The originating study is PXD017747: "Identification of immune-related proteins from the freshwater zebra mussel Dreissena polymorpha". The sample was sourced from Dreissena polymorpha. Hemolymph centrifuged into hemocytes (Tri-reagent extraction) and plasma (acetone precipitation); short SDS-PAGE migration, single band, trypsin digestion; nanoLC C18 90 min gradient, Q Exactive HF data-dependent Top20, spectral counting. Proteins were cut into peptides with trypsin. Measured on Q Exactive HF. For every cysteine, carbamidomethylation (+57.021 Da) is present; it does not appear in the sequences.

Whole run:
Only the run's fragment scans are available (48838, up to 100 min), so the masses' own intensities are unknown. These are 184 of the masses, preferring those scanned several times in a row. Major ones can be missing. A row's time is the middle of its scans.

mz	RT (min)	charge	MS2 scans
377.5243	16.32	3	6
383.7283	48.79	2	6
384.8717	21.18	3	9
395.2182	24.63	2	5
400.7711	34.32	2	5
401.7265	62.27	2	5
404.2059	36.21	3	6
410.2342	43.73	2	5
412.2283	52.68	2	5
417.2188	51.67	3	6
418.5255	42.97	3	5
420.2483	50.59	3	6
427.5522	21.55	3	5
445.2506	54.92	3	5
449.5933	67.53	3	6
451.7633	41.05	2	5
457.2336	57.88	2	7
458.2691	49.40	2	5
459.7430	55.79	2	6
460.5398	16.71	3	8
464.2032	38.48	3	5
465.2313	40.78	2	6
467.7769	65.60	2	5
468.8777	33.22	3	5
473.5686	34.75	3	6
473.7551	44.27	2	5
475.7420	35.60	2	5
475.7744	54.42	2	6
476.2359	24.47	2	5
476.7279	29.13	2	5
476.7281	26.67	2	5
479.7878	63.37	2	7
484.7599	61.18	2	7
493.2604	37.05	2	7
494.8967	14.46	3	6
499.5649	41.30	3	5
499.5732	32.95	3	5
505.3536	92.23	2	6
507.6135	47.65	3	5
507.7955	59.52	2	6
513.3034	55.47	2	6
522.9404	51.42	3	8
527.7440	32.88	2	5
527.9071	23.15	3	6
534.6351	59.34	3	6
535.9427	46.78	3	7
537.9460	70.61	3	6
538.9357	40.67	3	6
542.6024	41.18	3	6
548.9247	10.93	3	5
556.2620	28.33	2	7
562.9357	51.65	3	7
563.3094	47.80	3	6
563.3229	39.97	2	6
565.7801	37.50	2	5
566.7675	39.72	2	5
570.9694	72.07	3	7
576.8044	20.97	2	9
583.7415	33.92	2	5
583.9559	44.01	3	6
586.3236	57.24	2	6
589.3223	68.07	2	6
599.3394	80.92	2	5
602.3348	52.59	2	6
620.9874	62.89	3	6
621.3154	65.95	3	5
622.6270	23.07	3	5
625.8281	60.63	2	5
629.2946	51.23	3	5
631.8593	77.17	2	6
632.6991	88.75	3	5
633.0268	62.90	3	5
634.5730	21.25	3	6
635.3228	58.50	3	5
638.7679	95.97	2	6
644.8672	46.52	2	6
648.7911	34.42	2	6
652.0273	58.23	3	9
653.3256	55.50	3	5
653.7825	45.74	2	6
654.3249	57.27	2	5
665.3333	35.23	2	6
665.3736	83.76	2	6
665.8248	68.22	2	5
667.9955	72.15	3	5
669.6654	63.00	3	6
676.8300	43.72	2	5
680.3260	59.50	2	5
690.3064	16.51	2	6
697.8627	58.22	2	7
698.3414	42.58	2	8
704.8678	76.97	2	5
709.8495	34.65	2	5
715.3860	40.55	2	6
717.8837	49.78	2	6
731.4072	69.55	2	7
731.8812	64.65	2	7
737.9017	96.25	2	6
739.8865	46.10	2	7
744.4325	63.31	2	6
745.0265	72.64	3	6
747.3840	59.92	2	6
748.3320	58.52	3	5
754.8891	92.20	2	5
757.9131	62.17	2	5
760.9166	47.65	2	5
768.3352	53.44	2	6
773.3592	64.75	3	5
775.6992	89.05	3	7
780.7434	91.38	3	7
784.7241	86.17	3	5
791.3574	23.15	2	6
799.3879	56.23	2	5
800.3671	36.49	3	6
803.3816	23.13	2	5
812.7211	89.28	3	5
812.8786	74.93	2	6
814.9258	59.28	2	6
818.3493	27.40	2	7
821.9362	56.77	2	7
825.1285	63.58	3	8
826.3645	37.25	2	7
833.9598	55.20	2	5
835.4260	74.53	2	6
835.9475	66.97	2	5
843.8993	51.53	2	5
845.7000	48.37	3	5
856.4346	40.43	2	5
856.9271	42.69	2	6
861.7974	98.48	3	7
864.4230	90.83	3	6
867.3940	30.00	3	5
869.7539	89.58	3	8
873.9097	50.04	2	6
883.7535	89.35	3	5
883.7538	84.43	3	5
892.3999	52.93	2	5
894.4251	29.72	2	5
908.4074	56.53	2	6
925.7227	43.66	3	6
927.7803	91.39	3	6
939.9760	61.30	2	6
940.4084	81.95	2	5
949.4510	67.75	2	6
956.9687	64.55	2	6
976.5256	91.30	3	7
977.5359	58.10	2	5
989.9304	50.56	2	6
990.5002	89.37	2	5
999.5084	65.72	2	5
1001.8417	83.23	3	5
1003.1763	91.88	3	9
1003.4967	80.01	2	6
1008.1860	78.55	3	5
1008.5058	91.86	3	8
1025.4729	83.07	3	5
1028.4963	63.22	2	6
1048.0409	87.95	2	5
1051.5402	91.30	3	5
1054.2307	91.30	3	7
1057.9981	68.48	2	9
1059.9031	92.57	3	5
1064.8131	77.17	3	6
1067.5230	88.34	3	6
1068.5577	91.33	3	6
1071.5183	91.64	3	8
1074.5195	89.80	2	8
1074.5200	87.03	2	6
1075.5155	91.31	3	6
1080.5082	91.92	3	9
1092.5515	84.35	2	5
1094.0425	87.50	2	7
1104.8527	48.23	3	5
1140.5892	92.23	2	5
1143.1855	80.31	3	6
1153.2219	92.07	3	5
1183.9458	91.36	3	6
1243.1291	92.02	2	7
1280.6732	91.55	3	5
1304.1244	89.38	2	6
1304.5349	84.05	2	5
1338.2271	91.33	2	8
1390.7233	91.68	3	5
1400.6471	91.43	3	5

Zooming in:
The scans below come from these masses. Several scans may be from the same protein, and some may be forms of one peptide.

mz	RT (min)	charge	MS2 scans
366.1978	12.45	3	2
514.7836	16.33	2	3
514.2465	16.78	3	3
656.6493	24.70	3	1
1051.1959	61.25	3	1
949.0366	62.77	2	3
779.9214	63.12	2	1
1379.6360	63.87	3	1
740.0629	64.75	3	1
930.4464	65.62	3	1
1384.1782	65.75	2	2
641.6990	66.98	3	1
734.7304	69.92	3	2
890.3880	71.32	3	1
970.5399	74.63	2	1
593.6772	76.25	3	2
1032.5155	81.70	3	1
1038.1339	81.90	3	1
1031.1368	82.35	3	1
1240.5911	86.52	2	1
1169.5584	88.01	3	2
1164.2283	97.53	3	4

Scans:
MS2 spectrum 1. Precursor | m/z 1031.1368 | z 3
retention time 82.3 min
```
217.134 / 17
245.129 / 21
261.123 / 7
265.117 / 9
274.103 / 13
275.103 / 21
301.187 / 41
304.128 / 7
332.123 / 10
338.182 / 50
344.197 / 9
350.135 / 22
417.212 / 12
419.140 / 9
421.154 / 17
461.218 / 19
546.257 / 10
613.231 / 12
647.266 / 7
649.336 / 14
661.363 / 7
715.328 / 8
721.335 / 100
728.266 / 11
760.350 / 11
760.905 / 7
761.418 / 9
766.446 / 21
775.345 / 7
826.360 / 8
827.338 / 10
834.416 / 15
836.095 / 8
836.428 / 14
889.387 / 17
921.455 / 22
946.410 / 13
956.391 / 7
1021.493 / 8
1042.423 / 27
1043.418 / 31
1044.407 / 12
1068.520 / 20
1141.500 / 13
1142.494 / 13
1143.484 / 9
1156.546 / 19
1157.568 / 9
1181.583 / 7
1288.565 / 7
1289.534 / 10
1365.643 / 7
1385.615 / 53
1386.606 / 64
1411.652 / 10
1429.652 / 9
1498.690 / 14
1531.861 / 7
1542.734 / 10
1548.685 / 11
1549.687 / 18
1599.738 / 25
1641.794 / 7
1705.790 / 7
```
Ion assignments:
  274.103 internal SEG
  338.182 y2
  344.197 internal PFV
  613.231 y4
  647.266 b6
  715.328 b14^2+
  728.266 y5
  760.350 b7
  775.345 y12^2+
  827.338 y6
  889.387 b8
  946.410 b9
  956.391 y7
  1043.418 y8
  1068.520 b20^2+
  1142.494 y9
  1156.546 b11
  1289.534 y10
  1365.643 b14-CH4SO
  1386.606 y11
  1411.652 b14-H2O
  1429.652 b14
  1542.734 b15
  1549.687 y12
  1641.794 b16-CH4SO
  1705.790 b16
Candidates, best first:
1. TM(+15.99)HGGFLEGPISEGIYPFVSEVN(+0.98)CDYR [80%]
2. TM(+15.99)HGGFLEGPISEGIYPFVSEVNCDYR picked at isotope +1 [10%]
From: Vitellogenin domain-containing protein (DPMN_192633, A0A9D4BFA6)

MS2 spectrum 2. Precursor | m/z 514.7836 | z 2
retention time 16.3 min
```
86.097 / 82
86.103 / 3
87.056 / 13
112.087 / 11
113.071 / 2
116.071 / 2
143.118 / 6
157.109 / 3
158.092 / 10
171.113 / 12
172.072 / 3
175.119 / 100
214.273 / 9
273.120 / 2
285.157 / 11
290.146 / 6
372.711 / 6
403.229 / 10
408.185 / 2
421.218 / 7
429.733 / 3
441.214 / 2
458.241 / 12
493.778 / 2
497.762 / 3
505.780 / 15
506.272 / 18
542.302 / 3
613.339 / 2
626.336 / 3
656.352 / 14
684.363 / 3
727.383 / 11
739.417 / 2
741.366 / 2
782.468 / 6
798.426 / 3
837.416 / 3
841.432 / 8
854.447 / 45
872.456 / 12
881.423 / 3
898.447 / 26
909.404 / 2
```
Ion assignments:
  86.097 imm L/I
  87.056 imm N
  112.087 imm R-NH3
  143.118 a2
  157.109 y1-H2O
  158.092 y1-NH3
  171.113 b2
  172.072 internal GN
  175.119 y1
  273.120 y2-NH3
  285.157 b3
  290.146 y2
  372.711 y6^2+
  403.229 y3
  421.218 y7-NH3^2+
  429.733 y7^2+
  458.241 y8^2+
  505.780 p-H2O^2+
  506.272 p-NH3^2+
  542.302 y4-NH3
  626.336 b6
  656.352 y5-NH3
  727.383 y6-NH3
  739.417 b7
  837.416 b8-NH3
  841.432 y7-NH3
  854.447 b8
  898.447 y8-NH3
Candidates, best first:
1. LGNANRLN(+0.98)R [99%]
From: Vitellogenin domain-containing protein (DPMN_192633, A0A9D4BFA6)

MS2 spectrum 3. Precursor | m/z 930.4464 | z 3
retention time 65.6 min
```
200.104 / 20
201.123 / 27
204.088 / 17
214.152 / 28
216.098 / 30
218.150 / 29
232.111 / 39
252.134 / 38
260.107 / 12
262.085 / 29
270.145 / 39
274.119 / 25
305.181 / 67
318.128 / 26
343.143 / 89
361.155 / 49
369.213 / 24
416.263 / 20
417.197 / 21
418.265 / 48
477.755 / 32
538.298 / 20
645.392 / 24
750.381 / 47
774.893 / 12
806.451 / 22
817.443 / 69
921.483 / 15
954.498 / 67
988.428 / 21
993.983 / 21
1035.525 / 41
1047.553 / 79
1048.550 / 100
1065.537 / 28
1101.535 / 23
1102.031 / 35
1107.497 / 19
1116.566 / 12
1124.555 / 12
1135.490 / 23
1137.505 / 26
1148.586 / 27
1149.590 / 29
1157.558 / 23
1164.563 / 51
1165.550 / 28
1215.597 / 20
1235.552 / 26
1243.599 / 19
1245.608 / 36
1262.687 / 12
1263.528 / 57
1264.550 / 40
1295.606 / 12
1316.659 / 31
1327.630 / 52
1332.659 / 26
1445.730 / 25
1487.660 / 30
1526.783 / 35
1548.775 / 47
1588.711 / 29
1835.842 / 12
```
Ion assignments: no assignments
Candidates, best first: unknown

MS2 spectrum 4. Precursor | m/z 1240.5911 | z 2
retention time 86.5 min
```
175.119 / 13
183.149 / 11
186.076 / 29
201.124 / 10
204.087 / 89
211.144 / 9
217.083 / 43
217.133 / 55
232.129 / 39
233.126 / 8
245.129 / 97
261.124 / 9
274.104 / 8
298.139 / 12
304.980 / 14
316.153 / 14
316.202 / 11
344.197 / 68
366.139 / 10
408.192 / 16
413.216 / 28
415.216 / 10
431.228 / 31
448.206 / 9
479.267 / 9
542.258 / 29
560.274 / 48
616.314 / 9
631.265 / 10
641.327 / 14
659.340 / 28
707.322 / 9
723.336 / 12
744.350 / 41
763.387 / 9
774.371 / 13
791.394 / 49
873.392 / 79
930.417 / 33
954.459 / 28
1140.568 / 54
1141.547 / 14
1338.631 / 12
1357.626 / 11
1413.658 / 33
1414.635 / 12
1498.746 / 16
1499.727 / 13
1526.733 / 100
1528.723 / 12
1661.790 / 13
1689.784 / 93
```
Ion assignments:
  183.149 internal PI-CO
  201.124 internal IS
  211.144 internal PI
  217.083 internal SE
  217.133 internal PF-CO
  232.129 y2
  233.126 internal YP-CO
  245.129 internal PF
  261.124 internal YP
  274.104 internal SEG
  298.139 internal VSE-H2O
  316.153 internal VSE
  344.197 internal PFV
  408.192 internal YPF
  415.216 internal VSEV
  431.228 internal GIYP
  448.206 y4
  560.274 internal PFVSE
  631.265 b6
  659.340 internal PFVSEV
  707.322 b14^2+
  744.350 b7
  774.371 y7-NH3
  791.394 y7
  873.392 b8
  930.417 b9
  954.459 y8
  1140.568 b11
  1338.631 b13-H2O
  1413.658 b14
  1498.746 a15
  1526.733 b15
  1689.784 b16
Candidates, best first:
1. TMHGGFLEGPISEGIYPFVSEVN [90%]
From: Vitellogenin domain-containing protein (DPMN_192633, A0A9D4BFA6)

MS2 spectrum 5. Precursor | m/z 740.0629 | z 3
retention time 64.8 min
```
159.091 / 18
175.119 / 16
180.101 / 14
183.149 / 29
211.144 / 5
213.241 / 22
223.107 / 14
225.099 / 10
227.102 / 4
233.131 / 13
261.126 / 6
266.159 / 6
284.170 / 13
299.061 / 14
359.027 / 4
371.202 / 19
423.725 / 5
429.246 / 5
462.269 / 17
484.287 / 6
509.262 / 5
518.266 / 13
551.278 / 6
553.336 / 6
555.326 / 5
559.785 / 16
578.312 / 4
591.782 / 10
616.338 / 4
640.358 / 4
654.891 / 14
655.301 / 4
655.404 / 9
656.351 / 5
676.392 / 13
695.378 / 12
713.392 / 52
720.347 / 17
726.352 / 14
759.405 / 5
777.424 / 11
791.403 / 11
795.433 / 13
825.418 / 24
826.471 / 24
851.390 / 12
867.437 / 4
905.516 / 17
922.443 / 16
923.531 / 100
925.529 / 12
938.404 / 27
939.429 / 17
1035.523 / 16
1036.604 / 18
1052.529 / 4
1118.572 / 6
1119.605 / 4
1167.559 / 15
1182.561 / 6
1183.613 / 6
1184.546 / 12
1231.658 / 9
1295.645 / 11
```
Ion assignments:
  183.149 internal LP-CO
  211.144 internal LP
  225.099 internal SH
  233.131 internal LM(+15.99)-CO
  261.126 internal LM(+15.99)
  266.159 y2-H2O
  284.170 y2
  371.202 y3
  429.246 b4
  462.269 y9^2+
  484.287 y4
  509.262 b9-H2O^2+
  518.266 b9^2+
  553.336 internal PLGTAL
  555.326 y5
  591.782 b10^2+
  640.358 y12-NH3^2+
  695.378 y7-H2O
  713.392 y7
  791.403 b7
  826.471 y8
  905.516 y9-H2O
  922.443 b8
  923.531 y9
  1035.523 b9
  1036.604 y10
  1182.561 b10
  1295.645 b11
Candidates, best first:
1. KKGDFNTMLM(+15.99)LPLGTALSHK [99%]
From: Vitellogenin domain-containing protein (DPMN_192633, A0A9D4BFA6)

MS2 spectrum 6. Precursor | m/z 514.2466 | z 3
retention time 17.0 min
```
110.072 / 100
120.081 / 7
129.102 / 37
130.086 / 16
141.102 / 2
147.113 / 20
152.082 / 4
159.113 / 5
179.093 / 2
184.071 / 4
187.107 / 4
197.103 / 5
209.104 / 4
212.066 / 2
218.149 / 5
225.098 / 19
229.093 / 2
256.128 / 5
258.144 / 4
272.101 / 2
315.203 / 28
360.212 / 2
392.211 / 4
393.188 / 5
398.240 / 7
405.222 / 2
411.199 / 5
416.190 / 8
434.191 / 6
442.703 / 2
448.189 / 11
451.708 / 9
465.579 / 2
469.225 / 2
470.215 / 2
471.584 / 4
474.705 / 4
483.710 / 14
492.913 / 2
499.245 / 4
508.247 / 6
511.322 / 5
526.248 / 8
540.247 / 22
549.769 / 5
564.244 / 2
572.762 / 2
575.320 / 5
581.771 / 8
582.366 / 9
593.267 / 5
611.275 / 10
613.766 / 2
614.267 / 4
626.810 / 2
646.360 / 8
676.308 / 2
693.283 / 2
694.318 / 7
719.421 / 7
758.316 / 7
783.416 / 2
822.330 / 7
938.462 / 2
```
Ion assignments:
  110.072 imm H
  129.102 y1-H2O
  130.086 y1-NH3
  147.113 y1
  159.113 internal SV-CO
  187.107 internal SV
  197.103 a2
  209.104 internal HA
  218.149 y2
  225.098 b2
  315.203 y3
  360.212 y7-CH4SO^2+
  392.211 y7^2+
  393.188 b4-H2O
  398.240 y4-CH4SO
  411.199 b4
  448.189 b8^2+
  469.225 internal M(+15.99)HAI
  474.705 b9-H2O^2+
  483.710 b9^2+
  492.913 p-CH4SO^3+
  508.247 p-H2O^3+
  511.322 y5-CH4SO
  540.247 b5
  575.320 y5
  593.267 b6-H2O
  611.275 b6
  613.766 b11^2+
  646.360 y6
  694.318 b7-CH4SO
  719.421 y7-CH4SO
  758.316 b7
  783.416 y7
Candidates, best first:
1. HSSVEAM(+15.99)HAIM(+15.99)PAK [99%]
From: Vitellogenin domain-containing protein (DPMN_192633, A0A9D4BFA6)

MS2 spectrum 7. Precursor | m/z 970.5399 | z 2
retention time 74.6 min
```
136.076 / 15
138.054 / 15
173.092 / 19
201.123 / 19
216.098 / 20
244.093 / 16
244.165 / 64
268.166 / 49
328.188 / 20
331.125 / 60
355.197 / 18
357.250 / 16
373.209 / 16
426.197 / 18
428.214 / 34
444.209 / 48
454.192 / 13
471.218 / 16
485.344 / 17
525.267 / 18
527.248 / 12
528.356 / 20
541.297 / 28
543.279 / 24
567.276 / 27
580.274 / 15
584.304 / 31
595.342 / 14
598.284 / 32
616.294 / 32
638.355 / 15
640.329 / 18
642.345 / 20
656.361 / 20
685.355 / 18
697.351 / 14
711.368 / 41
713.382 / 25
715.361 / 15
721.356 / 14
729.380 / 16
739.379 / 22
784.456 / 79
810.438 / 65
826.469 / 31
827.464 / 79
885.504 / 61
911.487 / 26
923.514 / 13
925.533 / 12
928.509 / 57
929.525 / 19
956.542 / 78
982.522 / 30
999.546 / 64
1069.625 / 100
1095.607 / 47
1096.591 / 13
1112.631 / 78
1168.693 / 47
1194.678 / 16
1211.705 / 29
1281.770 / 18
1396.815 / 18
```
Ion assignments:
  173.092 b2
  201.123 internal IS
  216.098 internal SQ
  244.093 internal QD
  244.165 y2
  268.166 b3-H2O
  328.188 internal DLV
  331.125 internal SQD
  355.197 b4-H2O
  357.250 y3
  373.209 b4
  444.209 internal ISQD
  471.218 internal PSDK(+43.01)
  528.356 y4
  584.304 internal PSDK(+43.01)L
  598.284 b6-H2O
  616.294 b6
  711.368 b7-H2O
  713.382 y6-NH3
  729.380 b7
  810.438 b8-H2O
  827.464 y7
  911.487 y8-NH3
  923.514 b9-H2O
  928.509 y8
  982.522 y9-NH3
  999.546 y9
  1095.607 b11-H2O
  1096.591 b11-NH3
  1112.631 y10
  1194.678 y11-NH3
  1211.705 y11
Candidates, best first:
1. ATISQDLVLATPSDK(+43.01)LPK [90%]
From: Vitellogenin domain-containing protein (DPMN_192633, A0A9D4BFA6)

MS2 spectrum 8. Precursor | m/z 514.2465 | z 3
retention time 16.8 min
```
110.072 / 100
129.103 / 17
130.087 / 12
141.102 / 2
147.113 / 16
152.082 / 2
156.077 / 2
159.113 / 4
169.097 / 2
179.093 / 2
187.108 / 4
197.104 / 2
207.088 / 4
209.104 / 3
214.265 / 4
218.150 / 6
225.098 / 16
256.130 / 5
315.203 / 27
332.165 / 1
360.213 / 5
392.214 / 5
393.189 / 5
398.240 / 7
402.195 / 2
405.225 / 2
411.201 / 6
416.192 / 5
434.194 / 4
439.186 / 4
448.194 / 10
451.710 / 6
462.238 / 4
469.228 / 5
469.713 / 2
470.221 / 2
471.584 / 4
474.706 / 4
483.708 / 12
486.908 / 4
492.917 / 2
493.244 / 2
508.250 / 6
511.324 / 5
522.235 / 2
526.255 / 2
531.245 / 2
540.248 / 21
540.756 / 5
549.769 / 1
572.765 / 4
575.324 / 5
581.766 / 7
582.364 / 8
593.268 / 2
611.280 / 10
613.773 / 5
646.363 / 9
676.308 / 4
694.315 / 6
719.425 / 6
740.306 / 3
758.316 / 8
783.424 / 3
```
Same precursor as scan 6 and at about the same time. The peaks in common include that scan's b11^2+, y1, y2, y3, y5, y6, y7 and y7^2+.
Ion assignments:
  110.072 imm H
  129.103 y1-H2O
  130.087 y1-NH3
  141.102 internal PA-CO
  147.113 y1
  159.113 internal SV-CO
  169.097 internal PA
  187.108 internal SV
  197.104 a2
  207.088 b2-H2O
  209.104 internal HA
  218.150 y2
  225.098 b2
  315.203 y3
  332.165 internal AIM(+15.99)
  360.213 y7-CH4SO^2+
  392.214 y7^2+
  393.189 b4-H2O
  398.240 y4-CH4SO
  411.201 b4
  439.186 b8-H2O^2+
  448.194 b8^2+
  462.238 y4
  474.706 b9-H2O^2+
  483.708 b9^2+
  492.917 p-CH4SO^3+
  508.250 p-H2O^3+
  511.324 y5-CH4SO
  522.235 b5-H2O
  531.245 b10-H2O^2+
  540.248 b5
  575.324 y5
  582.364 y6-CH4SO
  593.268 b6-H2O
  611.280 b6
  613.773 b11^2+
  646.363 y6
  694.315 b7-CH4SO
  719.425 y7-CH4SO
  740.306 b7-H2O
  758.316 b7
  783.424 y7
Candidates, best first:
1. HSSVEAM(+15.99)HAIM(+15.99)PAK [99%]
From: Vitellogenin domain-containing protein (DPMN_192633, A0A9D4BFA6)

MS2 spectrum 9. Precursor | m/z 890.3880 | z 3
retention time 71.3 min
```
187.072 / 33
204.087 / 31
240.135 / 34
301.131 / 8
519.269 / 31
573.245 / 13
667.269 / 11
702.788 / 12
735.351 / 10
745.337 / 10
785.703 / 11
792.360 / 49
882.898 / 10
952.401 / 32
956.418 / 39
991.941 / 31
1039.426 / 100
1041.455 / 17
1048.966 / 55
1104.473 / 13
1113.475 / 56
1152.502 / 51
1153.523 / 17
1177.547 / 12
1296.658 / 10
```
Ion assignments:
  187.072 b2
  519.269 y4
  573.245 b5
  667.269 b11^2+
  702.788 b12^2+
  735.351 y6
  792.360 y7
  882.898 y15^2+
  952.401 y8
  956.418 y16^2+
  991.941 y17^2+
  1039.426 y9
  1048.966 y18^2+
  1104.473 y19-H2O^2+
  1113.475 y19^2+
  1152.502 y10
  1177.547 y20^2+
Candidates, best first:
1. DAEKENAFYQDALLSCGSEACLR and a sodium ion in place of a proton (+21.982 Da), position not fixed by the fragments [90%]
From: Vitellogenin domain-containing protein (DPMN_192633, A0A9D4BFA6)

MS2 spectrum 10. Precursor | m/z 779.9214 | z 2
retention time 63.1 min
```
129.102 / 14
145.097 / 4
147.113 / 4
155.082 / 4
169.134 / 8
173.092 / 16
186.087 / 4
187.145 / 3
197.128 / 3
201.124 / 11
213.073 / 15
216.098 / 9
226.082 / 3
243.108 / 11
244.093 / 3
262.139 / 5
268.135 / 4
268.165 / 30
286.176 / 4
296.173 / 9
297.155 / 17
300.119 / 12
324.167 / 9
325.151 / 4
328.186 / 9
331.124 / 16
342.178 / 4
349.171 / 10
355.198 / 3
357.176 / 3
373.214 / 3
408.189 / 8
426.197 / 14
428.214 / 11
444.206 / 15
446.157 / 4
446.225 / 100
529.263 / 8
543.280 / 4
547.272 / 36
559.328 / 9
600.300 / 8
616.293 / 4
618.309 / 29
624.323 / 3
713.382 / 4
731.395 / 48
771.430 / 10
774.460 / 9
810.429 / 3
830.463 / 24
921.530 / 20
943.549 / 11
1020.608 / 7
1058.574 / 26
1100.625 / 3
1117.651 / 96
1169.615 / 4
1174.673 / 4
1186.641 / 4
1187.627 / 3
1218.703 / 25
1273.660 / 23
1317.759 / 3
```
Compared with scan 7, the neutral mass is about 381.24 Da lighter. The peaks in common include scan 7's b2 and b6. Moved by the same mass: that scan's y7 to 446.225 (y4 here), y8 to 547.272 (y5 here), y9 to 618.309 (y6 here), y10 to 731.395 (y7 here), y11 to 830.463 (y8 here).
Ion assignments:
  129.102 y1-H2O
  145.097 a2
  147.113 y1
  155.082 b2-H2O
  173.092 b2
  201.124 internal IS
  216.098 internal SQ
  244.093 internal QD
  262.139 y2
  268.165 b3-H2O
  286.176 b3
  300.119 internal PSD
  328.186 internal DLV
  331.124 internal SQD
  349.171 y3
  355.198 b4-H2O
  357.176 internal QDL
  428.214 y4-H2O
  444.206 internal ISQD
  446.225 y4
  529.263 y5-H2O
  547.272 y5
  600.300 y6-H2O
  616.293 b6
  618.309 y6
  713.382 y7-H2O
  731.395 y7
  810.429 b8-H2O
  830.463 y8
  943.549 y9
  1058.574 y10
  1169.615 y11-NH3
  1186.641 y11
  1273.660 y12
Candidates, best first:
1. ATISQDLVLATPSDK [99%]
From: Vitellogenin domain-containing protein (DPMN_192633, A0A9D4BFA6)
Likely also present: QGGVTPVFFNIRPK (2+), giving b2 186.087, b3 243.108, b4 342.178, y6 774.460, y7 921.530, y9 1117.651, y10 1218.703, y11 1317.759

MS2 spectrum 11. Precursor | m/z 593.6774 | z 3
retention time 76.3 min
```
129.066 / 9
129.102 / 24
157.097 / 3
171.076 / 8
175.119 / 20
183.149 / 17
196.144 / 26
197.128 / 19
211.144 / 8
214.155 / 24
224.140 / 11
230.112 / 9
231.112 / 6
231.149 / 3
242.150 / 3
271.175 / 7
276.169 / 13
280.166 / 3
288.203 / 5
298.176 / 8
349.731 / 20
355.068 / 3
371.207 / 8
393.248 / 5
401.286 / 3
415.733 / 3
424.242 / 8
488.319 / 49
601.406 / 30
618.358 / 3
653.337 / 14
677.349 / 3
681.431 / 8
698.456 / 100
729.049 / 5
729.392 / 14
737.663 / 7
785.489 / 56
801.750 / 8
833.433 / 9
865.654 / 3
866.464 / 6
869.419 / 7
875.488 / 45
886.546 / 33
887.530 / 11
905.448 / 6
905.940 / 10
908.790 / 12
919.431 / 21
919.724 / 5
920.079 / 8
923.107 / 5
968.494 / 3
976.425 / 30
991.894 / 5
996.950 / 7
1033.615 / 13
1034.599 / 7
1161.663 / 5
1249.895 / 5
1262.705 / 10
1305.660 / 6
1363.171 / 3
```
Ion assignments:
  175.119 y1
  183.149 internal PL-CO
  211.144 internal PL
  214.155 a2
  224.140 b2-H2O
  230.112 internal TQ
  242.150 b2
  271.175 y2-NH3
  276.169 internal FK
  280.166 internal SPL-H2O
  288.203 y2
  298.176 internal SPL
  349.731 y6^2+
  371.207 b3-H2O
  393.248 y7^2+
  401.286 y3
  488.319 y4
  601.406 y5
  618.358 b5
  681.431 y6-NH3
  698.456 y6
  729.392 b6-NH3
  785.489 y7
  875.488 b7-H2O
  886.546 y8
  1033.615 y9
  1161.663 y10
  1262.705 y11
Candidates, best first:
1. QIFKTQFTSPLSLIR [99%]
From: Vitellogenin domain-containing protein (DPMN_192633, A0A9D4BFA6)

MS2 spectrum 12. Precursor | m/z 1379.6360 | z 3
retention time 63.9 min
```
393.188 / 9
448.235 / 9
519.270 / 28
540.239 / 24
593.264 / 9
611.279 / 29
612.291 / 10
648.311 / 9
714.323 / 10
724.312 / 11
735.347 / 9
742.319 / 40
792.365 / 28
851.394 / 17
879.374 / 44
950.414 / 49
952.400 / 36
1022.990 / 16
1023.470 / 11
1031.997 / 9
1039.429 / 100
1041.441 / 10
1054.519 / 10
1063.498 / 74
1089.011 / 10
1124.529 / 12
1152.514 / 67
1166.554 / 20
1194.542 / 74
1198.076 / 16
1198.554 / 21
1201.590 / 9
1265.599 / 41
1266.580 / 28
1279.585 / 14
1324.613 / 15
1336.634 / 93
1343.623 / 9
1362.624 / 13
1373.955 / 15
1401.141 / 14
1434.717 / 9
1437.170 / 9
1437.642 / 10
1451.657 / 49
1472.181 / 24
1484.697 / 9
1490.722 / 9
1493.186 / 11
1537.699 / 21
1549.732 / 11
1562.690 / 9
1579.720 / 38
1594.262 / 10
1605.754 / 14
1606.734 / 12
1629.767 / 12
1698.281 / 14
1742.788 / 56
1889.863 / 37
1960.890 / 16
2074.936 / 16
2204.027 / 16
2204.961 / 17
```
Relative to scan 9, the neutral mass is about 1467.74 Da heavier. Recurring here: that scan's y4, y6, y7, y8, y9 and y10. Moved by the same mass, divided by the ion's charge: that scan's b11^2+ to 1401.141 (b25^2+ here).
Ion assignments:
  393.188 b4-H2O
  448.235 y3
  519.270 y4
  540.239 b5
  593.264 b6-H2O
  611.279 b6
  648.311 y5
  714.323 a7
  724.312 b7-H2O
  735.347 y6
  742.319 b7
  792.365 y7
  879.374 b8
  950.414 b9
  952.400 y8
  1022.990 b19-H2O^2+
  1023.470 b19-NH3^2+
  1031.997 b19^2+
  1039.429 y9
  1063.498 b10
  1089.011 b20^2+
  1124.529 b21^2+
  1152.514 y10
  1166.554 y20^2+
  1194.542 b11
  1198.076 b22^2+
  1265.599 y11
  1266.580 y22^2+
  1279.585 b23^2+
  1336.634 y12
  1343.623 b24^2+
  1362.624 b13
  1373.955 p-NH3^3+
  1401.141 b25^2+
  1451.657 y13
  1472.181 y26^2+
  1484.697 b27-NH3^2+
  1490.722 b14
  1493.186 b27^2+
  1537.699 y27^2+
  1549.732 b28^2+
  1562.690 y14-NH3
  1579.720 y14
  1594.262 y28^2+
  1605.754 b15
  1629.767 y29^2+
  1698.281 y30^2+
  1742.788 y15
  1889.863 y16
  1960.890 y17
  2074.936 y18
Candidates, best first:
1. HSSVEAMHAIMPAKDAEKENAFYQDALLSCGSEACLR [99%]
From: Vitellogenin domain-containing protein (DPMN_192633, A0A9D4BFA6)

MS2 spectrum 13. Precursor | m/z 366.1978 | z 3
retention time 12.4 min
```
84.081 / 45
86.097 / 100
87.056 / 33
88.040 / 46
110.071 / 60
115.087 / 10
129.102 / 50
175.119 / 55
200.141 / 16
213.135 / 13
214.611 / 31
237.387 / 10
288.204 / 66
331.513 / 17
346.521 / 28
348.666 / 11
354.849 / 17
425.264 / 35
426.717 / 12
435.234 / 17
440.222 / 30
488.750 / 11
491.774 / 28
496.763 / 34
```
Ion assignments:
  86.097 imm L/I
  87.056 a1
  110.071 imm H
  175.119 y1
  200.141 a2
  213.135 y3^2+
  288.204 y2
  348.666 y5-NH3^2+
  425.264 y3
  426.717 y6-NH3^2+
  435.234 y6^2+
  491.774 y7^2+
Candidates, best first:
1. NLRQCHIR [98%]
From: Vitellogenin domain-containing protein (DPMN_192633, A0A9D4BFA6)

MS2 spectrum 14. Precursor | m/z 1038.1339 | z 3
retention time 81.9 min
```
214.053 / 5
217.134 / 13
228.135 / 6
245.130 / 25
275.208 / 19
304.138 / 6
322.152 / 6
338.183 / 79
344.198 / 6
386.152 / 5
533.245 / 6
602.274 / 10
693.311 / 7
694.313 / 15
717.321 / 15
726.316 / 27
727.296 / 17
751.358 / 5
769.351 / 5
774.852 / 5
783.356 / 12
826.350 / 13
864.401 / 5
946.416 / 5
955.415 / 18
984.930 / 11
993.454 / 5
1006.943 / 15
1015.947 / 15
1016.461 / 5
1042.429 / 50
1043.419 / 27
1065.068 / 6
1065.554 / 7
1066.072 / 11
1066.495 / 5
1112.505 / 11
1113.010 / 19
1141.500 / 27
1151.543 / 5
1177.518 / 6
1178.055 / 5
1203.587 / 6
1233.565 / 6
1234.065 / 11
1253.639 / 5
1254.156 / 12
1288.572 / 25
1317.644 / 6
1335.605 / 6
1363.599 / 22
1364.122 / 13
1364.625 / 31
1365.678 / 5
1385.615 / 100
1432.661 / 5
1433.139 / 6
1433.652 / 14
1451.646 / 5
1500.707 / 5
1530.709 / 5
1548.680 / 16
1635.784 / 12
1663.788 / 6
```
Ion assignments:
  217.134 internal PF-CO
  245.130 internal PF
  322.152 b3-CH4SO
  338.183 y2
  344.198 internal PFV
  386.152 b3
  693.311 y11^2+
  717.321 b14-H2O^2+
  726.316 b14^2+
  727.296 y5
  774.852 y12^2+
  826.350 y6
  864.401 b16^2+
  946.416 b9
  1042.429 y8
  1112.505 y19^2+
  1113.010 y19^2+ isotope
  1141.500 y9
  1233.565 y21^2+
  1234.065 y21^2+ isotope
  1288.572 y10
  1335.605 y23^2+
  1364.122 y24^2+
  1364.625 y24^2+ isotope
  1385.615 y11
  1432.661 y25^2+
  1451.646 b14
  1500.707 b15-CH4SO
  1548.680 y12
Candidates, best first:
1. TM(+15.99)HGGFLEGPISEGIYPFVSEVNCDYR + a sodium ion in place of a proton (+21.982 Da) (site open) [85%]
From: Vitellogenin domain-containing protein (DPMN_192633, A0A9D4BFA6)

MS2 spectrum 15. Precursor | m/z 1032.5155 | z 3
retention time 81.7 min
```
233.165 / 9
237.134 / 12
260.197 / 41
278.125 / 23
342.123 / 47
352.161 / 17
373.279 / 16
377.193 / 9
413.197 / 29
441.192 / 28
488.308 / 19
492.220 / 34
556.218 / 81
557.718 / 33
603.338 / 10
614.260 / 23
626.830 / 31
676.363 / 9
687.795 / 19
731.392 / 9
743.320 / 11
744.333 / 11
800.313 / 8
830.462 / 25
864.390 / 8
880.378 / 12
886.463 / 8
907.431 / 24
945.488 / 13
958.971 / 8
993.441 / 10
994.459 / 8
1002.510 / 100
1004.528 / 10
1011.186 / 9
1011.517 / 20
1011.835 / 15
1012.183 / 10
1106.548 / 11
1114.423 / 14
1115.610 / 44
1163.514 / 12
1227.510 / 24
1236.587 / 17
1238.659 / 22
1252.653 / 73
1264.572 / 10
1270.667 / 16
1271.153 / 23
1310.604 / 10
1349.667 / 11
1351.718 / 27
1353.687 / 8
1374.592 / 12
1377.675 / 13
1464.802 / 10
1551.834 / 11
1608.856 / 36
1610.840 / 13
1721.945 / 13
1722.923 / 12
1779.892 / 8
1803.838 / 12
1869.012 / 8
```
Ion assignments:
  237.134 internal HV
  260.197 y2
  278.125 b3-CH4SO
  342.123 b3
  352.161 internal HVD
  373.279 y3
  377.193 b4-CH4SO
  413.197 a4
  441.192 b4
  488.308 y4
  492.220 b5-CH4SO
  556.218 b5
  557.718 b10^2+
  603.338 y5
  614.260 b11^2+
  626.830 y11^2+
  676.363 y12^2+
  687.795 b12^2+
  731.392 y6
  744.333 b13^2+
  800.313 b7
  830.462 y7
  864.390 b16-NH3^2+
  945.488 y8
  1002.510 y9
  1114.423 b10
  1163.514 b11-CH4SO
  1227.510 b11
  1238.659 y23-CH4SO^2+
  1252.653 y11
  1270.667 y23^2+
  1351.718 y12
  1374.592 b12
  1464.802 y13
  1551.834 y14
  1608.856 y15
  1721.945 y16
  1869.012 y17
Candidates, best first:
1. M(+15.99)GHVDPM(+15.99)QEGLFIGSLVHIGDVQDDILK [99%]
From: Vitellogenin domain-containing protein (DPMN_192633, A0A9D4BFA6)

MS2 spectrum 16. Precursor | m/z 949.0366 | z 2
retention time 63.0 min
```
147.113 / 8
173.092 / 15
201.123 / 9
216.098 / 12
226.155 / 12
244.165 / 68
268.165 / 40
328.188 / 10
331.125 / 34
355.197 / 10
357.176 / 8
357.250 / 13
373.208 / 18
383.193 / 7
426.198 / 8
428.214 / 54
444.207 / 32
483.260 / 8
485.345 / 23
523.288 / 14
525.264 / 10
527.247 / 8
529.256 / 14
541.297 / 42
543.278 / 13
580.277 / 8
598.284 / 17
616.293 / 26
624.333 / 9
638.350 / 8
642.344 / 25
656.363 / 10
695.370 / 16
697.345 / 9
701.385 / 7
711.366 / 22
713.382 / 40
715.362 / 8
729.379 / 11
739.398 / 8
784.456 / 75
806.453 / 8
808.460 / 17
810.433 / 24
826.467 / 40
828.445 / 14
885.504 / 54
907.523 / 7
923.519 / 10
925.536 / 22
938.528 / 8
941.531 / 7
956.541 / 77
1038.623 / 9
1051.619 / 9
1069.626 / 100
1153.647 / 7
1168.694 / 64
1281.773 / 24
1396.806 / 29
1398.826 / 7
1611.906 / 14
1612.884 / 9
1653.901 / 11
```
Relative to scan 7, this peptide measures about 43.01 Da lighter. Shared peaks include that scan's b2, b4, b6, b7, y2 and y3. Shifted by that mass: scan 7's y4 to 485.345, y7 to 784.456, y8 to 885.504, y9 to 956.541, y10 to 1069.626.
Ion assignments:
  147.113 y1
  173.092 b2
  201.123 internal IS
  216.098 internal SQ
  226.155 y2-H2O
  244.165 y2
  268.165 b3-H2O
  328.188 internal DLV
  331.125 internal SQD
  355.197 b4-H2O
  357.176 internal QDL
  357.250 y3
  373.208 b4
  428.214 internal PSDK
  444.207 internal ISQD
  483.260 b5-H2O
  485.345 y4
  541.297 internal PSDKL
  598.284 b6-H2O
  616.293 b6
  638.350 internal PSDKLP
  701.385 a7
  711.366 b7-H2O
  729.379 b7
  784.456 y7
  806.453 y15^2+
  810.433 b8-H2O
  828.445 b8
  885.504 y8
  923.519 b9-H2O
  938.528 y9-H2O
  941.531 b9
  956.541 y9
  1051.619 y10-H2O
  1069.626 y10
  1168.694 y11
  1281.773 y12
  1396.806 y13
  1611.906 y15
  1653.901 b16
Candidates, best first:
1. ATISQDLVLATPSDKLPK [99%]
From: Vitellogenin domain-containing protein (DPMN_192633, A0A9D4BFA6)

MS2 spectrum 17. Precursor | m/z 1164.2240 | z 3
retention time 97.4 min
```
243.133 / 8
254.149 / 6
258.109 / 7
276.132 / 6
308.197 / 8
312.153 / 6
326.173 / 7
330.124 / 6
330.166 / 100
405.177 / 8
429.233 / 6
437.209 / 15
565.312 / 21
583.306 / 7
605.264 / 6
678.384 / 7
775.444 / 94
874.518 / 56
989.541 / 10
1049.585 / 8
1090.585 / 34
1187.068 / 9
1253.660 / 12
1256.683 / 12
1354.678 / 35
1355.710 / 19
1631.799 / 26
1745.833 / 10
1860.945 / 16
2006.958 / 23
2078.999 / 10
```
Ion assignments:
  243.133 internal EL
  258.109 internal QE
  276.132 internal FQ
  312.153 b3-H2O
  330.166 b3
  405.177 internal FQE
  429.233 b4
  437.209 y3
  565.312 y4
  583.306 b6-H2O
  678.384 y5
  775.444 y6
  874.518 y7
  989.541 y8
  1090.585 y9
  1187.068 y20^2+
  1253.660 y10
  1354.678 y11
  1631.799 y14
  1745.833 p^2+
  2078.999 y18
Candidates, best first:
1. SELVATFQELMYAFNN(+0.98)GGYTYTDVPIKFDR [40%]
2. SELVATFQELMYAFNNGGYTYTDVPIKFDR picked at isotope +1 [20%]
3. SELVATFQ(+0.98)ELMYAFNNGGYTYTDVPIKFDR [15%]
4. SELVATFQELMYAFN(+0.98)NGGYTYTDVPIKFDR [10%]
From: Vitellogenin domain-containing protein (DPMN_192633, A0A9D4BFA6)

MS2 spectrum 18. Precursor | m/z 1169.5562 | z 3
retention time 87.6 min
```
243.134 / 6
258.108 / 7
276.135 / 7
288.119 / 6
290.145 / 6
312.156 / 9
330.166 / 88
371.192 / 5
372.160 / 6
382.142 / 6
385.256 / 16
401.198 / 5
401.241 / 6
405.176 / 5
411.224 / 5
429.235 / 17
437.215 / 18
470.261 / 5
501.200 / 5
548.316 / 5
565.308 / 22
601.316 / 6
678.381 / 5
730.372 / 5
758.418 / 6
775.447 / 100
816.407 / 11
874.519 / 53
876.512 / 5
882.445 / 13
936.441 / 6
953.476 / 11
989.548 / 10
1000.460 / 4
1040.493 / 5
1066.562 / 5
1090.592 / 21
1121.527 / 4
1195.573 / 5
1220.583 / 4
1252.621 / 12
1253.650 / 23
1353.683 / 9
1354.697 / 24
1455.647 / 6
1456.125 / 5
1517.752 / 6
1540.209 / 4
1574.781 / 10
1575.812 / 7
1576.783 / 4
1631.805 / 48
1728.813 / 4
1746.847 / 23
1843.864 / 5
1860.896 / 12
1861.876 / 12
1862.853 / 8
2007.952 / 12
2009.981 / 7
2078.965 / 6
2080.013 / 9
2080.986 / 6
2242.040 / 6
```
Ion assignments:
  243.134 internal EL
  258.108 internal QE
  276.135 internal FQ
  290.145 y2
  312.156 b3-H2O
  330.166 b3
  371.192 internal QEL
  382.142 internal M(+15.99)YA
  401.241 a4
  405.176 internal FQE
  411.224 b4-H2O
  429.235 b4
  437.215 y3
  565.308 y4
  601.316 b6
  730.372 b7-H2O
  758.418 y6-NH3
  775.447 y6
  816.407 y14^2+
  874.519 y7
  989.548 y8
  1090.592 y9
  1121.527 y19^2+
  1253.650 y10
  1354.697 y11
  1517.752 y12
  1574.781 y13
  1631.805 y14
  1728.813 y15-H2O
  1746.847 y15
  1843.864 y16-NH3
  1860.896 y16
  2007.952 y17
  2078.965 y18
  2242.040 y19
Candidates, best first:
1. SELVATFQELM(+15.99)YAFNN(+0.98)GGYTYTDVPIKFDR [98%]
From: Vitellogenin domain-containing protein (DPMN_192633, A0A9D4BFA6)

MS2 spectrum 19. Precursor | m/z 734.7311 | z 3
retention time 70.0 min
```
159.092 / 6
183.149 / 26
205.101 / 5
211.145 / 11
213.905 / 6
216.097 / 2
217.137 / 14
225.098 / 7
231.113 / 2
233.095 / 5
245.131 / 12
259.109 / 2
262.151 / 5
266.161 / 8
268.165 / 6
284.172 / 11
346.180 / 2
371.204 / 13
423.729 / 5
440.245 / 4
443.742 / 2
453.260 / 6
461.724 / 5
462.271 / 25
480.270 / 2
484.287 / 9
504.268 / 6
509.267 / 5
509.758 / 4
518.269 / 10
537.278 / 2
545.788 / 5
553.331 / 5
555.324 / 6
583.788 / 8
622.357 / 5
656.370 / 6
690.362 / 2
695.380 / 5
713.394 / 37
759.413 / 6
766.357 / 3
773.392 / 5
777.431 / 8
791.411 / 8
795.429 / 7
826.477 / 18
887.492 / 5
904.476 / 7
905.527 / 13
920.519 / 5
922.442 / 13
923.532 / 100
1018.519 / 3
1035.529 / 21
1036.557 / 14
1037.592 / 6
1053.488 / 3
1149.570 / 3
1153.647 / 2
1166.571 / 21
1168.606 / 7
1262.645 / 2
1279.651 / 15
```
Compared with scan 5, the neutral mass is about 16.00 Da lighter. The peaks in common include scan 5's y2, y3, y4, y5, y7, y8, y9 and y9^2+. Moved by the same mass, divided by the ion's charge: scan 5's b10 to 1166.571, b10^2+ to 583.788, b11 to 1279.651.
Ion assignments:
  183.149 internal LP-CO
  205.101 internal TM-CO
  211.145 internal LP
  216.097 internal NT
  217.137 internal ML-CO
  225.098 internal SH
  233.095 internal TM
  245.131 internal ML
  266.161 y2-H2O
  268.165 internal PLG
  284.172 y2
  346.180 internal TML
  371.204 y3
  453.260 y9-H2O^2+
  461.724 b8^2+
  462.271 y9^2+
  484.287 y4
  509.267 b9-H2O^2+
  509.758 b9-NH3^2+
  518.269 b9^2+
  553.331 internal PLGTAL
  555.324 y5
  583.788 b10^2+
  656.370 y6
  690.362 b6
  695.380 y7-H2O
  713.394 y7
  773.392 b7-H2O
  791.411 b7
  826.477 y8
  905.527 y9-H2O
  922.442 b8
  923.532 y9
  1035.529 b9
  1166.571 b10
  1279.651 b11
Candidates, best first:
1. KKGDFNTMLMLPLGTALSHK [99%]
From: Vitellogenin domain-containing protein (DPMN_192633, A0A9D4BFA6)

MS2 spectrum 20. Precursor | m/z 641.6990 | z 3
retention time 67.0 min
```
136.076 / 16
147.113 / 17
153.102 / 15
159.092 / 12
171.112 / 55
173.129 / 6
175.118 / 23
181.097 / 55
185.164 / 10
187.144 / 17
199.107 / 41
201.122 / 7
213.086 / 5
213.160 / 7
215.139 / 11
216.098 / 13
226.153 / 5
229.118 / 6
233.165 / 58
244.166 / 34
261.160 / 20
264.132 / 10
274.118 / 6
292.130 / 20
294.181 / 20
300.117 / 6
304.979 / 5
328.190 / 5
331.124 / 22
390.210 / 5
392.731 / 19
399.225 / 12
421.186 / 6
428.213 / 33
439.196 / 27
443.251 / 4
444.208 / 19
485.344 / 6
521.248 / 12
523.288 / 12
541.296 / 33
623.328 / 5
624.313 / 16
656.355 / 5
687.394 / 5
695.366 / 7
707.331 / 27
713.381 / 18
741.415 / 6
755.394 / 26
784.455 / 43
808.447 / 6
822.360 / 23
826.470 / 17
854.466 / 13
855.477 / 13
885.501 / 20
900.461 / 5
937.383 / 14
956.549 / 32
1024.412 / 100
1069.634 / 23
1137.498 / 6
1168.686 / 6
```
Compared with scan 16, the neutral mass is about 26.02 Da heavier. Recurring here: scan 16's y1, y2, y4, y7, y8, y9, y10 and y11. Shifted by that mass: that scan's b2 to 199.107, b4 to 399.225, b7 to 755.394, b8 to 854.466.
Ion assignments:
  147.113 y1
  171.112 a2
  181.097 b2-H2O
  199.107 b2
  226.153 y2-H2O
  244.166 y2
  294.181 b3-H2O
  300.117 internal PSD
  331.124 internal SQD
  392.731 y7^2+
  399.225 b4
  428.213 internal PSDK
  443.251 y8^2+
  444.208 internal ISQD
  485.344 y4
  541.296 internal PSDKL
  687.394 y6
  755.394 b7
  784.455 y7
  826.470 a8
  854.466 b8
  885.501 y8
  956.549 y9
  1069.634 y10
  1168.686 y11
Candidates, best first:
1. (+26.02)-ATISQDLVLATPSDKLPK [90%]
From: Vitellogenin domain-containing protein (DPMN_192633, A0A9D4BFA6)

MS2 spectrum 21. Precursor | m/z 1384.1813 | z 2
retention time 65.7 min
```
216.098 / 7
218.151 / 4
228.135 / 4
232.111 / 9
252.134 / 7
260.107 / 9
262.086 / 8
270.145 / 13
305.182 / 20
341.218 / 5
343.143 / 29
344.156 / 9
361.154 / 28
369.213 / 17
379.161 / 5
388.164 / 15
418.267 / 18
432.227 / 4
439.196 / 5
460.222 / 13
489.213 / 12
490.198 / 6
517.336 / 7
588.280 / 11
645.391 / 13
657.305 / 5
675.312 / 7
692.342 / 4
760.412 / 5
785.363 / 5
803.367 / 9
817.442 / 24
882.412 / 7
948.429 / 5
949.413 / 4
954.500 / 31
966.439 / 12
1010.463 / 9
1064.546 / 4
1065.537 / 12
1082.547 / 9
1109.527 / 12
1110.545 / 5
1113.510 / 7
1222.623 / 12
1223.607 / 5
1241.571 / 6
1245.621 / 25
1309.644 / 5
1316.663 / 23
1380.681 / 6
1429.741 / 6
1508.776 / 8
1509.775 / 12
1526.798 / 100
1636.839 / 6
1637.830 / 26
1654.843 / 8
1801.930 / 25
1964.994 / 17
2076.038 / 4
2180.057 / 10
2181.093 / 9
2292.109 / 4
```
Ion assignments:
  216.098 internal QS
  218.151 y2
  228.135 internal VQ
  232.111 internal CV-CO
  260.107 internal CV
  262.086 internal TC
  305.182 y3
  341.218 internal QVL
  343.143 b3-H2O
  344.156 internal QSQ
  361.154 b3
  379.161 internal SQY
  388.164 internal CVQ
  418.267 y4
  432.227 a4
  439.196 internal QYF
  460.222 b4
  489.213 internal TCVQ
  517.336 y5
  588.280 b5
  645.391 y6
  657.305 b6-H2O
  675.312 b6
  760.412 y7
  785.363 b7-H2O
  803.367 b7
  817.442 y8
  948.429 b8-H2O
  949.413 b8-NH3
  954.500 y9
  966.439 b8
  1064.546 y10-H2O
  1065.537 y10-NH3
  1082.547 y10
  1113.510 b9
  1241.571 b10
  1245.621 y11
  1316.663 y12
  1429.741 y13
  1508.776 y14-H2O
  1509.775 y14-NH3
  1526.798 y14
  1636.839 y15-H2O
  1637.830 y15-NH3
  1654.843 y15
  1801.930 y16
  1964.994 y17
  2076.038 y18-NH3
  2180.057 y19
Candidates, best first:
1. VTCVQSQYFQPLAYQHGDQVLSAK [99%]
From: Vitellogenin domain-containing protein (DPMN_192633, A0A9D4BFA6)

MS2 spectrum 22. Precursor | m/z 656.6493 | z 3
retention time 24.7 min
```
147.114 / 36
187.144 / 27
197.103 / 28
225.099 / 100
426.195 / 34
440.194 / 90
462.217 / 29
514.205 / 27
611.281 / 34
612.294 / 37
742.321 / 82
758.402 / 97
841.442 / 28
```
Relative to scan 6, the neutral mass is about 427.21 Da heavier. Shared peaks include scan 6's b2, b6 and y1.
Ion assignments:
  147.114 y1
  197.103 a2
  225.099 b2
  440.194 b8^2+
  462.217 y4
  611.281 b6
  742.321 b7
  758.402 y7
  841.442 y8-CH4SO
Candidates, best first:
1. HSSVEAMHAIM(+15.99)PAKDAEK [90%]
From: Vitellogenin domain-containing protein (DPMN_192633, A0A9D4BFA6)

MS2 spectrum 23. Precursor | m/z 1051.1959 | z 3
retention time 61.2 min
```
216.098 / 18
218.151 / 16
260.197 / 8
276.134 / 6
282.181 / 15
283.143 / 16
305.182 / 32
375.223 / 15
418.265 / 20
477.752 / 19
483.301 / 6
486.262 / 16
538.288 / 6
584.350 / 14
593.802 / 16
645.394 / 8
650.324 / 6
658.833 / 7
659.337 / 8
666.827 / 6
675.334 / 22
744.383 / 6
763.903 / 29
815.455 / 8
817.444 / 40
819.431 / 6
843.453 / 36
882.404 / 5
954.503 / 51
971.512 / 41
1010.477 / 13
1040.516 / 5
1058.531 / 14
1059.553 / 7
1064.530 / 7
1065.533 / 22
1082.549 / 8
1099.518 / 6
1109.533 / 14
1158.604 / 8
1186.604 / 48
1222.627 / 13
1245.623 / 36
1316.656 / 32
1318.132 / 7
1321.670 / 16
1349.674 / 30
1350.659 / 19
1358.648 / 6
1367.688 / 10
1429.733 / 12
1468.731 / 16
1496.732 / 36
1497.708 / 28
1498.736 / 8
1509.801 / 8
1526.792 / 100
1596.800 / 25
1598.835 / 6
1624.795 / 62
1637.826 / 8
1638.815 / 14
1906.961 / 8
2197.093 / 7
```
Ion assignments:
  216.098 internal QS
  218.151 y2
  276.134 internal FQ
  282.181 internal PLA
  305.182 y3
  418.265 y4
  477.752 y9^2+
  483.301 b4
  486.262 b8^2+
  584.350 b5
  593.802 b10^2+
  645.394 y6
  650.324 y12-NH3^2+
  658.833 y12^2+
  659.337 y12^2+ isotope
  666.827 b11-NH3^2+
  675.334 b11^2+
  744.383 b6
  763.903 y14^2+
  815.455 a7
  817.444 y8
  819.431 y15-NH3^2+
  843.453 b7
  954.503 y9
  971.512 b8
  1040.516 b9-H2O
  1058.531 b9
  1064.530 y10-H2O
  1065.533 y10-NH3
  1082.549 y10
  1158.604 a10
  1186.604 b10
  1245.623 y11
  1316.656 y12
  1321.670 a11
  1349.674 b11
  1358.648 b23-NH3^2+
  1429.733 y13
  1468.731 a12
  1496.732 b12
  1526.792 y14
  1596.800 a13
  1624.795 b13
  1637.826 y15-NH3
  1638.815 y15-NH3 isotope
  2197.093 b18
Candidates, best first:
1. LNRVTCVQSQYFQPLAYQHGDQVLSAK picked at isotope +1 [90%]
From: Vitellogenin domain-containing protein (DPMN_192633, A0A9D4BFA6)

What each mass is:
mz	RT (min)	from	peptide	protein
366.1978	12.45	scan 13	NLRQCHIR	Vitellogenin domain-containing protein (A0A9D4BFA6)
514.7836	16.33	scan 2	LGNANRLN(+0.98)R	Vitellogenin domain-containing protein (A0A9D4BFA6)
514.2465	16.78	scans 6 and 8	HSSVEAM(+15.99)HAIM(+15.99)PAK	Vitellogenin domain-containing protein (A0A9D4BFA6)
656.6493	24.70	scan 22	HSSVEAMHAIM(+15.99)PAKDAEK	Vitellogenin domain-containing protein (A0A9D4BFA6)
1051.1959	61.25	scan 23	LNRVTCVQSQYFQPLAYQHGDQVLSAK picked at isotope +1	Vitellogenin domain-containing protein (A0A9D4BFA6)
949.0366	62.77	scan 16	ATISQDLVLATPSDKLPK	Vitellogenin domain-containing protein (A0A9D4BFA6)
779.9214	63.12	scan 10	ATISQDLVLATPSDK	Vitellogenin domain-containing protein (A0A9D4BFA6)
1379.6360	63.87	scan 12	HSSVEAMHAIMPAKDAEKENAFYQDALLSCGSEACLR	Vitellogenin domain-containing protein (A0A9D4BFA6)
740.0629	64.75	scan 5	KKGDFNTMLM(+15.99)LPLGTALSHK	Vitellogenin domain-containing protein (A0A9D4BFA6)
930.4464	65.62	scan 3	no label	-
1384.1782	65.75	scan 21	VTCVQSQYFQPLAYQHGDQVLSAK	Vitellogenin domain-containing protein (A0A9D4BFA6)
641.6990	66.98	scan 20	(+26.02)-ATISQDLVLATPSDKLPK	Vitellogenin domain-containing protein (A0A9D4BFA6)
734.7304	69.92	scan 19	KKGDFNTMLMLPLGTALSHK	Vitellogenin domain-containing protein (A0A9D4BFA6)
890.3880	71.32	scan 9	DAEKENAFYQDALLSCGSEACLR with a sodium ion in place of a proton (+21.982 Da); the site is not settled	Vitellogenin domain-containing protein (A0A9D4BFA6)
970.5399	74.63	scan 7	ATISQDLVLATPSDK(+43.01)LPK	Vitellogenin domain-containing protein (A0A9D4BFA6)
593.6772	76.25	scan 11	QIFKTQFTSPLSLIR	Vitellogenin domain-containing protein (A0A9D4BFA6)
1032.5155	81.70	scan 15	M(+15.99)GHVDPM(+15.99)QEGLFIGSLVHIGDVQDDILK	Vitellogenin domain-containing protein (A0A9D4BFA6)
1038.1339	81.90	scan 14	TM(+15.99)HGGFLEGPISEGIYPFVSEVNCDYR, carrying a sodium ion in place of a proton (+21.982 Da) at an undetermined site	Vitellogenin domain-containing protein (A0A9D4BFA6)
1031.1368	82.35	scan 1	TM(+15.99)HGGFLEGPISEGIYPFVSEVN(+0.98)CDYR (uncertain)	Vitellogenin domain-containing protein (A0A9D4BFA6)
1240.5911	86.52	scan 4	TMHGGFLEGPISEGIYPFVSEVN	Vitellogenin domain-containing protein (A0A9D4BFA6)
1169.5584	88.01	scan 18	SELVATFQELM(+15.99)YAFNN(+0.98)GGYTYTDVPIKFDR	Vitellogenin domain-containing protein (A0A9D4BFA6)
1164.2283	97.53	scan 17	SELVATFQELMYAFNN(+0.98)GGYTYTDVPIKFDR (modification uncertain)	Vitellogenin domain-containing protein (A0A9D4BFA6)

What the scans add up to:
- Scans 1, 2, 4, 5, 6, 7, 8, 9, 10, 11, 12, 13, 14, 15, 16, 17, 18, 19, 20, 21, 22 and 23: 16 peptides of Vitellogenin domain-containing protein (DPMN_192633, A0A9D4BFA6). These scans cover residues 208-308, 336-365, 372-408, 416-443 and 451-470 of its 1555 residues.